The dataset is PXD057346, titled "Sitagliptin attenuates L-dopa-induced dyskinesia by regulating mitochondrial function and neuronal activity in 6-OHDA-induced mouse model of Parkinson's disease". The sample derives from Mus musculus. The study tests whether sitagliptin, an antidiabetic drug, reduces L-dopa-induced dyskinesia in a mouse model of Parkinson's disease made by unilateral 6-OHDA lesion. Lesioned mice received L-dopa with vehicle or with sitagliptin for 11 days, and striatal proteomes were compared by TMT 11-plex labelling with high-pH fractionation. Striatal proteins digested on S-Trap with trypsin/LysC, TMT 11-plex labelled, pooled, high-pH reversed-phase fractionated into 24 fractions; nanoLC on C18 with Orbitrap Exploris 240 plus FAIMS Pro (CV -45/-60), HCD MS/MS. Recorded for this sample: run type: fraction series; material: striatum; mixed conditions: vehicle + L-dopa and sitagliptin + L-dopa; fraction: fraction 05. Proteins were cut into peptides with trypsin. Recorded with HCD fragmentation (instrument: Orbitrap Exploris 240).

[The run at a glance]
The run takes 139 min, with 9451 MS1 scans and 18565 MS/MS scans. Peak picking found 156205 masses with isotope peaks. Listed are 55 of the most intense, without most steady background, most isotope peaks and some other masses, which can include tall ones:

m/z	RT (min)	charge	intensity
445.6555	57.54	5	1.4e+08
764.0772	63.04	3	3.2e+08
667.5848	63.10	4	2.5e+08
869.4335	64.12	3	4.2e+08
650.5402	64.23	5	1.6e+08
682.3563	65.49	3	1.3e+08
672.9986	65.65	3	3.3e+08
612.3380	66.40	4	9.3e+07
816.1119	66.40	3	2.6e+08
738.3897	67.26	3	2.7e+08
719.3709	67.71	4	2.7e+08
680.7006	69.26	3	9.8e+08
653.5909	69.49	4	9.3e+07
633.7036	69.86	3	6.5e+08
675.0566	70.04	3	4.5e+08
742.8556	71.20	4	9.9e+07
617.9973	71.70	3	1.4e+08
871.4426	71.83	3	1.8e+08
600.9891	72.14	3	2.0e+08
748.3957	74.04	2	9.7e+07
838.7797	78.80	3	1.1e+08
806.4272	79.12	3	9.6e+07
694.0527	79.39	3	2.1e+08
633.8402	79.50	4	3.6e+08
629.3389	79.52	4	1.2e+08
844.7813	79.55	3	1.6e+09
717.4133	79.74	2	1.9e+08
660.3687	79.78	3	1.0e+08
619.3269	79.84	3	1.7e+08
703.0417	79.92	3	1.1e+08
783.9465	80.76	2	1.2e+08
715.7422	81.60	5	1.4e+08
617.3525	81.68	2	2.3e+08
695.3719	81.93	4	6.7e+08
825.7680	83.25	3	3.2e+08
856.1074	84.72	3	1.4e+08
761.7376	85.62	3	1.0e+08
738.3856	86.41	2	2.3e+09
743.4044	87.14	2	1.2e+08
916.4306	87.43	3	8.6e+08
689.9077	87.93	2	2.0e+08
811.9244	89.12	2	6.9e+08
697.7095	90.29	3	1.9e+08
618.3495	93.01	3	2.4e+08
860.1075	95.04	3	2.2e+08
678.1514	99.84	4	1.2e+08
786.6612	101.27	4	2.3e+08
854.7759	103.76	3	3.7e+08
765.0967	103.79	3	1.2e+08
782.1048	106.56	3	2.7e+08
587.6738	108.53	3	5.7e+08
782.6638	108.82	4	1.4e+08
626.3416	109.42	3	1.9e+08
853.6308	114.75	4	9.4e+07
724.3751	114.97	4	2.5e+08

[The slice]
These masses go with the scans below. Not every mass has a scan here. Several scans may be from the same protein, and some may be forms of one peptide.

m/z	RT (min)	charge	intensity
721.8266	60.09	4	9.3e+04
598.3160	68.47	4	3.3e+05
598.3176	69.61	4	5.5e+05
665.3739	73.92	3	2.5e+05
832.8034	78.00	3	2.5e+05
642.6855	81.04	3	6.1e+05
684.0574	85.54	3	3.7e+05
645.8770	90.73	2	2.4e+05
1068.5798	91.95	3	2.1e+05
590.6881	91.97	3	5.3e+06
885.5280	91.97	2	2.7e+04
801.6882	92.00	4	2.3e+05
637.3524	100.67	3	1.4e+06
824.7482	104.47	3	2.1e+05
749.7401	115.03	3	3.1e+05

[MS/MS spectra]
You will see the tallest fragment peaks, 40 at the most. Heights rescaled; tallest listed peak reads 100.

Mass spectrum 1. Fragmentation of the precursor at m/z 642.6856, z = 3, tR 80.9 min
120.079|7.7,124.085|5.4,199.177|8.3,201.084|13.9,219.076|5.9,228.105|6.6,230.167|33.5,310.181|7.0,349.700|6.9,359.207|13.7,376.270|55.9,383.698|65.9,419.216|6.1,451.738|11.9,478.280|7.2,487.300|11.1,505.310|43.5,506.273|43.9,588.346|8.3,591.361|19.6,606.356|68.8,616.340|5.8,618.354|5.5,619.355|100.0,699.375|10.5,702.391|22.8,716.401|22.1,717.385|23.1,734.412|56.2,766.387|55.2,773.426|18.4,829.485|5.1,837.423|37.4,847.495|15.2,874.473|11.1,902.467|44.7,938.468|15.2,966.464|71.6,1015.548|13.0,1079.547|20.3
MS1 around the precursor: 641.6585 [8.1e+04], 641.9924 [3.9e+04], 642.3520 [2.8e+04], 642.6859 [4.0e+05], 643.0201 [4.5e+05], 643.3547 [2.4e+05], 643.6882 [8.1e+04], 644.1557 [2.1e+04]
Proposed peptide: [+229.1629]-EFIM[+15.9949]AELLQTEK[+229.1629] [tentative, 50%] or [+229.1629]-EFIM[+15.9949]AELIQTEK[+229.1629] [tentative, 50%]
Mass alone cannot separate the I and L versions.
From: Kalirin (Kalrn, A2CG49) (or a close relative)
Annotated peaks under the best match: 619.355 (b3), 966.464 (b6), 606.356 (y3), 734.412 (y4), 376.270 (y1), 766.387 (b4), 902.467 (b6-CH4SO), 506.273 (b2), 505.310 (y2), 837.423 (b5), 230.167 (tag ion), 717.385 (y4-NH3), 702.391 (b4-CH4SO), 716.401 (y4-H2O), 1079.547 (b7), 591.361 (a3), 773.426 (b5-CH4SO), 938.468 (a6), 847.495 (y5), 201.084 (internal AE), 359.207 (b1), 1015.548 (b7-CH4SO), 487.300 (y2-H2O), 588.346 (y3-H2O), 120.079 (imm F), 478.280 (a2), 219.076 (internal M[+15.9949]A), 829.485 (y5-H2O)

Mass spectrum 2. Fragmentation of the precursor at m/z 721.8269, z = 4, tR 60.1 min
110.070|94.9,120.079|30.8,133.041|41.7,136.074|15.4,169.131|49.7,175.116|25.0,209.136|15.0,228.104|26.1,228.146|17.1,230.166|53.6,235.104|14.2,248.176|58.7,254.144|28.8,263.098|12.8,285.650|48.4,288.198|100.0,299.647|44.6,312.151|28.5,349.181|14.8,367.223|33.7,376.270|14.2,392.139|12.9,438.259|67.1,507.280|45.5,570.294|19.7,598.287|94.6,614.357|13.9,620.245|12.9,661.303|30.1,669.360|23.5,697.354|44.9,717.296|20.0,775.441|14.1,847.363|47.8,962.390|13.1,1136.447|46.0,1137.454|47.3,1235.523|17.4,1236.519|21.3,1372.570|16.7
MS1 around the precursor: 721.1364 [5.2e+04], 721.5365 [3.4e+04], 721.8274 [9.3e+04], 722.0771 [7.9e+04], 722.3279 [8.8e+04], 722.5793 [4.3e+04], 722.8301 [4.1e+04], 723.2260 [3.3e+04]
Proposed peptide: [+229.1629]-HAC[+57.0215]VPVDFEEVHVSSN[+0.9840]ADEEDIR [fairly confident, 90%]
From: Isocitrate dehydrogenase [NAD] subunit gamma 1, mitochondrial (Idh3g, P70404)
Annotated peaks: 288.198 (y2), 110.070 (imm H), 598.287 (b3), 438.259 (b2), 230.166 (tag ion), 847.363 (y7), 1137.454 (y10 M+1), 1136.447 (y10), 697.354 (b4), 299.647 (b3(2+)), 133.041 (imm C(cam)), 367.223 (b1), 120.079 (imm F), 661.303 (y5), 312.151 (internal PVD), 175.116 (y1), 669.360 (a4), 1236.519 (y11 M+1), 717.296 (internal PVDFEE), 570.294 (a3), 1235.523 (y11), 1372.570 (y12), 349.181 (b4(2+)), 235.104 (internal DF-CO), 962.390 (y8), 392.139 (internal DFE), 263.098 (internal DF)

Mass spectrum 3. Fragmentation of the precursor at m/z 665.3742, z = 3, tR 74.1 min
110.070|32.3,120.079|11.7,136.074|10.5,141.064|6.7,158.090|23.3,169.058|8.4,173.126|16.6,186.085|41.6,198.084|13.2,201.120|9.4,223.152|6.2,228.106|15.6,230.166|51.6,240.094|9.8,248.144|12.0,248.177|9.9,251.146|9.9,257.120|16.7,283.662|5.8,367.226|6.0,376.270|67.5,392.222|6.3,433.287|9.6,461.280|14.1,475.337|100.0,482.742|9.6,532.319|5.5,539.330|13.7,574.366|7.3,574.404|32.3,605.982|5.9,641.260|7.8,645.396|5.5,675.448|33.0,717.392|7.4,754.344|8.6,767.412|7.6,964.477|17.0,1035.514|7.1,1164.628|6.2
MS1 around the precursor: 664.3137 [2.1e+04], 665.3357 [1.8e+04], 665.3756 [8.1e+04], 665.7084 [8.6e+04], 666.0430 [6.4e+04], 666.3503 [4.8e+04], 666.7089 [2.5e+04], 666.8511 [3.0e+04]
Proposed peptide: NAAPILHLSGMDVTVVK[+229.1629] [confident, 99%]
From: Acylglycerol kinase, mitochondrial (Agk, Q9ESW4)
Annotated peaks: 475.337 (y2), 376.270 (y1), 230.166 (tag ion), 186.085 (b2), 675.448 (y4), 574.404 (y3), 110.070 (imm H), 158.090 (a2), 257.120 (b3), 173.126 (internal LS-CO), 461.280 (internal PILH), 251.146 (internal LH), 240.094 (b3-NH3), 201.120 (internal LS), 169.058 (b2-NH3), 717.392 (b7), 574.366 (internal PILHL), 1164.628 (y9), 223.152 (internal LH-CO)

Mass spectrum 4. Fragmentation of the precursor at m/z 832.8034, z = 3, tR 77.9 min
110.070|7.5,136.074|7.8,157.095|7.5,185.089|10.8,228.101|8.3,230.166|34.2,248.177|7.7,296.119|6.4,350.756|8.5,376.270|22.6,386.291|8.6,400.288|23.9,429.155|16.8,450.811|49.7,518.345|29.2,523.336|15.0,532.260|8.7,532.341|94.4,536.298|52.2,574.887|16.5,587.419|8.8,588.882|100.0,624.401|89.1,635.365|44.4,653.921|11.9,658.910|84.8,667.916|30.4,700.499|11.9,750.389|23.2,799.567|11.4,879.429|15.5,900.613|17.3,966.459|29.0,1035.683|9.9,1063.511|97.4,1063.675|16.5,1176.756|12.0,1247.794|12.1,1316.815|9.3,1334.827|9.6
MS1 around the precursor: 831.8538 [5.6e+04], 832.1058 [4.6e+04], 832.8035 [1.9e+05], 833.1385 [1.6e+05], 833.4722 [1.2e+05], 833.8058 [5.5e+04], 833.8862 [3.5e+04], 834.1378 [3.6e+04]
Proposed peptide: [+229.1629]-K[+229.1629]LVTYLASVPSEDVC[+57.0215]K[+229.1629] [confident, 99%]
From: Kalirin (Kalrn, A2CG49)
Annotated peaks: 588.882 (b6(2+)), 1063.511 (y7), 532.341 (b5(2+)), 624.401 (b7(2+)), 658.910 (b8-H2O(2+)), 536.298 (y2), 450.811 (b4(2+)), 635.365 (y3), 230.166 (tag ion), 667.916 (b8(2+)), 966.459 (y6), 400.288 (b3(2+)), 750.389 (y4), 376.270 (y1), 900.613 (b4), 429.155 (internal PSED), 1063.675 (b5), 879.429 (y5), 523.336 (b5-H2O(2+)), 1247.794 (b7), 1176.756 (b6), 700.499 (b2), 799.567 (b3), 185.089 (internal PS), 1035.683 (a5), 1334.827 (b8), 1316.815 (b8-H2O), 587.419 (b1), 532.260 (y7(2+)), 350.756 (b2(2+)), 136.074 (imm Y), 157.095 (internal PS-CO)

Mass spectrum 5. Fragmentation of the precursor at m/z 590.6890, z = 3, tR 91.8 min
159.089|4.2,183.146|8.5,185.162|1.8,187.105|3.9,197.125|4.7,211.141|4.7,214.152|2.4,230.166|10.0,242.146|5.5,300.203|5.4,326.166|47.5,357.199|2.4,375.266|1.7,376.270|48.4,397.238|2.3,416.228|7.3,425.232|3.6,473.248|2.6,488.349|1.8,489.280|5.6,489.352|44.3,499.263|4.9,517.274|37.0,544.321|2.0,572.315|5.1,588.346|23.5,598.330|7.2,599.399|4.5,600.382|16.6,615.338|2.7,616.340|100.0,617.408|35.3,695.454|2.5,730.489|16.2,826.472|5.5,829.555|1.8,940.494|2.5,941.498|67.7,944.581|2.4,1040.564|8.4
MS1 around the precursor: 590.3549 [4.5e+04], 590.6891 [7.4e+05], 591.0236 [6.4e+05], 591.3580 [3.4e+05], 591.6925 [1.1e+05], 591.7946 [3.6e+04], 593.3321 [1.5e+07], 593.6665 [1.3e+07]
Proposed peptide: [+229.1629]-GETVPLDVLQIK[+229.1629] [confident, 99%]
From: Acylglycerol kinase, mitochondrial (Agk, Q9ESW4)
Annotated peaks: 616.340 (b4), 941.498 (b7), 376.270 (y1), 326.166 (internal PLD), 489.352 (y2), 517.274 (b3), 617.408 (y3), 588.346 (a4), 600.382 (y3-NH3), 730.489 (y4), 230.166 (tag ion), 183.146 (internal PL-CO), 1040.564 (b8), 416.228 (b2), 598.330 (b4-H2O), 489.280 (a3), 242.146 (internal LQ), 826.472 (b6), 499.263 (b3-H2O), 197.125 (internal VP), 211.141 (internal PL), 599.399 (y3-H2O), 425.232 (internal VPLD), 944.581 (y6), 214.152 (internal LQ-CO), 829.555 (y5)

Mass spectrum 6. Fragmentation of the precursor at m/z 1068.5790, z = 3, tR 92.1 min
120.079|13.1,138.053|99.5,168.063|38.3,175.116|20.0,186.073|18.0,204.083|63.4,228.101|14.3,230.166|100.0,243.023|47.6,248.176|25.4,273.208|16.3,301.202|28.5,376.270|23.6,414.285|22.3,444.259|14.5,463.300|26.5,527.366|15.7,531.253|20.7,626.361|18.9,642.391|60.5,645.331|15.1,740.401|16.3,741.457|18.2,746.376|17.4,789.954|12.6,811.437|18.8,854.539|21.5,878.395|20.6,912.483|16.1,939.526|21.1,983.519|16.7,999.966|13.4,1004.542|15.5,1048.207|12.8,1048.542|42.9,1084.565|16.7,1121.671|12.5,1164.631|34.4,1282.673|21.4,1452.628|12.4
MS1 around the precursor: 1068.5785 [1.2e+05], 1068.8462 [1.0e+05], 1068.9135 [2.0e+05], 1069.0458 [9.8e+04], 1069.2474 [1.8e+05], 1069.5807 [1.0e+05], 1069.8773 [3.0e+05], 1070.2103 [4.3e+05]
Proposed peptide: [+229.1629]-ALLDVLQRPLSPGNSESLTATANYSK[+229.1629] [confident, 99%]
From: Kalirin (Kalrn, A2CG49)
Annotated peaks: 230.166 (tag ion), 642.391 (b4), 301.202 (b1), 463.300 (y2), 376.270 (y1), 414.285 (b2), 854.539 (b6), 626.361 (y3), 811.437 (y5), 741.457 (b5), 1084.565 (y8), 983.519 (y7), 273.208 (a1), 740.401 (y4), 912.483 (y6), 527.366 (b3), 1121.671 (b8-NH3)

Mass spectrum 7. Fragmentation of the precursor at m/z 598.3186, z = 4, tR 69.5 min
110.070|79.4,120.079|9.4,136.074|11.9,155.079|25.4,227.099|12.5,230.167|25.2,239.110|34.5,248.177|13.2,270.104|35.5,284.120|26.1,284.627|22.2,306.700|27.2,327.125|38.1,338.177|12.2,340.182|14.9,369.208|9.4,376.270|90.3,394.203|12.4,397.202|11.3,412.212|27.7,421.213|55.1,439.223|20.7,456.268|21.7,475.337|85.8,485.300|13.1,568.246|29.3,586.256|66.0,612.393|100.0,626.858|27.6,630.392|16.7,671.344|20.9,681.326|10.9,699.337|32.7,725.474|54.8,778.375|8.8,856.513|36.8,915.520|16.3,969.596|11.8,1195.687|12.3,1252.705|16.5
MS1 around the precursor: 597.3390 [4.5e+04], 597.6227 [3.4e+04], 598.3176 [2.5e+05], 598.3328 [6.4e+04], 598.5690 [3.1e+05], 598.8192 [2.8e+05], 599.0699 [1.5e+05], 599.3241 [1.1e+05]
Proposed peptide: HTVTM[+15.9949]IPGDGIGPELMLHVK[+229.1629] [confident, 99%]
From: Isocitrate dehydrogenase [NAD] subunit gamma 1, mitochondrial (Idh3g, P70404)
Annotated peaks: 612.393 (y3), 376.270 (y1), 475.337 (y2), 110.070 (imm H), 586.256 (b5), 421.213 (b4-H2O), 725.474 (y4), 327.125 (internal PGDG), 856.513 (y5), 270.104 (internal PGD), 239.110 (b2), 699.337 (b6), 568.246 (b5-H2O), 626.858 (y9(2+)), 306.700 (y3(2+)), 284.120 (internal GPE), 155.079 (internal PG), 230.167 (tag ion), 284.627 (b5-H2O(2+)), 671.344 (a6), 439.223 (b4), 1252.705 (y9), 340.182 (internal PEL), 485.300 (y6(2+)), 227.099 (internal PE), 1195.687 (y8), 338.177 (b3), 969.596 (y6), 397.202 (internal IGPE), 681.326 (b6-H2O), 778.375 (b7-H2O)

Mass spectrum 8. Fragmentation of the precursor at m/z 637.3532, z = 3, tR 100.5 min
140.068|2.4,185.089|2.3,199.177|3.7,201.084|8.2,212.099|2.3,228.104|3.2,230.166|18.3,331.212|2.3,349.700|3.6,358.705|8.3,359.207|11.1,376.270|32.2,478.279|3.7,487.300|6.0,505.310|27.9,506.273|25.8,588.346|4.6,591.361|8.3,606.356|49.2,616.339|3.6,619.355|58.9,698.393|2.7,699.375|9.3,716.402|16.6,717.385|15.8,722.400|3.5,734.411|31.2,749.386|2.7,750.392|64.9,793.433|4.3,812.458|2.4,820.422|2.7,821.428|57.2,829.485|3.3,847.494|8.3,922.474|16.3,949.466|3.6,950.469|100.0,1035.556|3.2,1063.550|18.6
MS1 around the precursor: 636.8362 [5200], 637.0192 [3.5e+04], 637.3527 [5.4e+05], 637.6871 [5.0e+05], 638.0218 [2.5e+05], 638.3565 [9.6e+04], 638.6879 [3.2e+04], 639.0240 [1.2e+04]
Proposed peptide: [+229.1629]-EFIMAELLQTEK[+229.1629] [tentative, 50%] or [+229.1629]-EFIMAELIQTEK[+229.1629] [tentative, 50%]
Mass alone cannot separate the I and L versions.
From: Kalirin (Kalrn, A2CG49) (or a close relative)
Annotated peaks under the best match: 950.469 (b6), 750.392 (b4), 619.355 (b3), 821.428 (b5), 606.356 (y3), 376.270 (y1), 734.411 (y4), 505.310 (y2), 506.273 (b2), 1063.550 (b7), 230.166 (tag ion), 716.402 (y4-H2O), 922.474 (a6), 717.385 (y4-NH3), 359.207 (b1), 358.705 (y4-H2O(2+)), 591.361 (a3), 847.494 (y5), 201.084 (internal AE), 487.300 (y2-H2O), 588.346 (y3-H2O), 793.433 (a5), 478.279 (a2), 722.400 (a4), 829.485 (y5-H2O), 1035.556 (a7), 331.212 (a1)

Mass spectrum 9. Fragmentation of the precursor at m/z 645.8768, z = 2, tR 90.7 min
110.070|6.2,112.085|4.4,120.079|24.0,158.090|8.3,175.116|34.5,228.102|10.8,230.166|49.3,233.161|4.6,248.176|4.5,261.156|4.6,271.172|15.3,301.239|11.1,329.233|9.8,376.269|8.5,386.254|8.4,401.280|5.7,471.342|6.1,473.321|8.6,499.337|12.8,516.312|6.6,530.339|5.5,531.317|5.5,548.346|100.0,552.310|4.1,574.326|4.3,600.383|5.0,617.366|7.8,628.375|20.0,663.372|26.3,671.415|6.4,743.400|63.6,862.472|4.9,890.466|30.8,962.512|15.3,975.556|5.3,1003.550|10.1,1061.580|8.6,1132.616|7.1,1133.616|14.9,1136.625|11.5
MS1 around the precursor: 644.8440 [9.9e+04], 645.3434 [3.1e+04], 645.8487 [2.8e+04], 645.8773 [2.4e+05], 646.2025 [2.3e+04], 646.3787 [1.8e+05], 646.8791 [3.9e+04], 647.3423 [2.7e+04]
Proposed peptide: [+229.1629]-VGLEN[+0.9840]FLLR [confident, 99%]
From: Sorting nexin-4 (Snx4, Q91YJ2)
Annotated peaks: 548.346 (y4), 743.400 (b5), 230.166 (tag ion), 175.116 (y1), 890.466 (b6), 663.372 (y5), 120.079 (imm F), 628.375 (b4), 962.512 (y8), 271.172 (y2-NH3), 499.337 (b3), 301.239 (a1), 1003.550 (b7), 329.233 (b1), 386.254 (b2), 158.090 (y1-NH3), 471.342 (a3), 401.280 (y3), 531.317 (y4-NH3), 530.339 (y4-H2O), 975.556 (a7), 600.383 (a4), 862.472 (a6), 261.156 (internal FL), 233.161 (internal FL-CO), 112.085 (imm R-NH3)

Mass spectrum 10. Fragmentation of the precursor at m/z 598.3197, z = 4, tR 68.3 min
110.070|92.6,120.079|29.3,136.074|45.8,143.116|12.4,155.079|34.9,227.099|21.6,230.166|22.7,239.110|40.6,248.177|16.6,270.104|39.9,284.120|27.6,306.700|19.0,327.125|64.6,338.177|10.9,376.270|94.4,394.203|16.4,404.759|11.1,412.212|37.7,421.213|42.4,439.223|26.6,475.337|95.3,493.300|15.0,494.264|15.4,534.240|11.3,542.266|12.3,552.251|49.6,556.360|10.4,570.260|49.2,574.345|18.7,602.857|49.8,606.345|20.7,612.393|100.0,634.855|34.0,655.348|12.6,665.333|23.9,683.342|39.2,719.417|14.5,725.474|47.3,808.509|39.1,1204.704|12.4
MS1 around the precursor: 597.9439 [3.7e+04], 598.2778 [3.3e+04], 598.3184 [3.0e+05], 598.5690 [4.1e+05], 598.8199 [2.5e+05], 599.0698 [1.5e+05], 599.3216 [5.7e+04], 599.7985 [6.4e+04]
The same precursor as scan 7. A modification may sit on another residue here, which would move the fragments between the two sites. The peaks in common include that scan's b2, b3, b4, y1, y2, y3, y3(2+) and y4.
Proposed peptide: HTVTMIPGDGIGPELM[+15.9949]LHVK[+229.1629] [confident, 99%]
From: Isocitrate dehydrogenase [NAD] subunit gamma 1, mitochondrial (Idh3g, P70404)
Annotated peaks: 612.393 (y3), 475.337 (y2), 376.270 (y1), 110.070 (imm H), 327.125 (internal PGDG), 602.857 (y9-CH4SO(2+)), 552.251 (b5-H2O), 570.260 (b5), 725.474 (y4), 421.213 (b4-H2O), 239.110 (b2), 270.104 (internal PGD), 683.342 (b6), 808.509 (y5-CH4SO), 155.079 (internal PG), 634.855 (y9(2+)), 284.120 (internal GPE), 439.223 (b4), 665.333 (b6-H2O), 230.166 (tag ion), 227.099 (internal PE), 606.345 (y8(2+)), 306.700 (y3(2+)), 574.345 (y8-CH4SO(2+)), 493.300 (y6(2+)), 655.348 (a6), 1204.704 (y9-CH4SO), 542.266 (a5), 338.177 (b3)

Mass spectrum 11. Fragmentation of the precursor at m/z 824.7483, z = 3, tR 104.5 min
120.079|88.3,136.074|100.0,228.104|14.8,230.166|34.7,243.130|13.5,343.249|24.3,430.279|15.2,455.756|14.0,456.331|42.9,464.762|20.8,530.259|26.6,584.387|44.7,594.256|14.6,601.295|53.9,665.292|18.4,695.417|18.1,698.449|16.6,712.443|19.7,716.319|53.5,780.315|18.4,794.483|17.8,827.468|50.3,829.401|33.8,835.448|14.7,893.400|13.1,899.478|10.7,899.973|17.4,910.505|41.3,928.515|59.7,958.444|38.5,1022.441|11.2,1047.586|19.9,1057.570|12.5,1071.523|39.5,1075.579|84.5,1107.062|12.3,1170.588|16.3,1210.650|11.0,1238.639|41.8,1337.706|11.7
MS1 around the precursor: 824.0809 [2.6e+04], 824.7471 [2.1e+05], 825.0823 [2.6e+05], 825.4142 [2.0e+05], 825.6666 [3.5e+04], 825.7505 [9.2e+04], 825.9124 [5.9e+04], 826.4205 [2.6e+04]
Proposed peptide: [+229.1629]-LLQQDTFYVIELDAGM[+15.9949]QSR [confident, 99%]
From: Kalirin (Kalrn, A2CG49)
Annotated peaks: 136.074 (imm Y), 120.079 (imm F), 1075.579 (b7), 928.515 (b6), 601.295 (y6-CH4SO), 716.319 (y7-CH4SO), 827.468 (b5), 584.387 (b3), 456.331 (b2), 1238.639 (b8), 910.505 (b6-H2O), 1071.523 (y10-CH4SO), 958.444 (y9-CH4SO), 230.166 (tag ion), 829.401 (y8-CH4SO), 530.259 (y5-CH4SO), 343.249 (b1), 1047.586 (a7), 712.443 (b4), 665.292 (y6), 780.315 (y7), 695.417 (b4-NH3), 1170.588 (y11-CH4SO), 594.256 (y5), 243.130 (internal IE), 893.400 (y8), 1057.570 (b7-H2O), 1337.706 (b9), 1022.441 (y9), 1210.650 (a8)

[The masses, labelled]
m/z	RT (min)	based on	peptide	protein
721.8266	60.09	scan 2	[+229.1629]-HAC[+57.0215]VPVDFEEVHVSSN[+0.9840]ADEEDIR	Idh3g
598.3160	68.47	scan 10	HTVTMIPGDGIGPELM[+15.9949]LHVK[+229.1629]	Idh3g
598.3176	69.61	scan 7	HTVTM[+15.9949]IPGDGIGPELMLHVK[+229.1629]	Idh3g
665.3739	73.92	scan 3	NAAPILHLSGMDVTVVK[+229.1629]	Agk
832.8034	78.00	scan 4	[+229.1629]-K[+229.1629]LVTYLASVPSEDVC[+57.0215]K[+229.1629]	Kalrn
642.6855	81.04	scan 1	[+229.1629]-EFIM[+15.9949]AELLQTEK[+229.1629] (I or L uncertain)	Kalrn (or a close relative)
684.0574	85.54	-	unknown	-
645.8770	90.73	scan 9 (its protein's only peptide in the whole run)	[+229.1629]-VGLEN[+0.9840]FLLR	Snx4 (rests on one peptide)
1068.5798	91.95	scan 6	[+229.1629]-ALLDVLQRPLSPGNSESLTATANYSK[+229.1629]	Kalrn
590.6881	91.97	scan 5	[+229.1629]-GETVPLDVLQIK[+229.1629]	Agk
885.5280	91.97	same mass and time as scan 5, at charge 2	[+229.1629]-GETVPLDVLQIK[+229.1629]	Agk
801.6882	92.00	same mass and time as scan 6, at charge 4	[+229.1629]-ALLDVLQRPLSPGNSESLTATANYSK[+229.1629]	Kalrn
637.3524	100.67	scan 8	[+229.1629]-EFIMAELLQTEK[+229.1629] (I or L uncertain)	Kalrn (or a close relative)
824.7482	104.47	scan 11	[+229.1629]-LLQQDTFYVIELDAGM[+15.9949]QSR	Kalrn
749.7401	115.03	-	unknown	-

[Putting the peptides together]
- Scans 1, 4, 6, 8 and 11: 4 peptides of Kalirin (Kalrn, A2CG49). These scans cover residues 58-73, 459-484, 1256-1267 and 2094-2112 of its 2964 residues. 1 of the peptides could also come from a close relative.
- Scans 2, 7 and 10: 2 peptides of Isocitrate dehydrogenase [NAD] subunit gamma 1, mitochondrial (Idh3g, P70404). These scans cover residues 55-74 and 79-101 of its 393 residues.
- Scans 3 and 5: 2 peptides of Acylglycerol kinase, mitochondrial (Agk, Q9ESW4). These scans cover residues 83-99 and 185-196 of its 421 residues.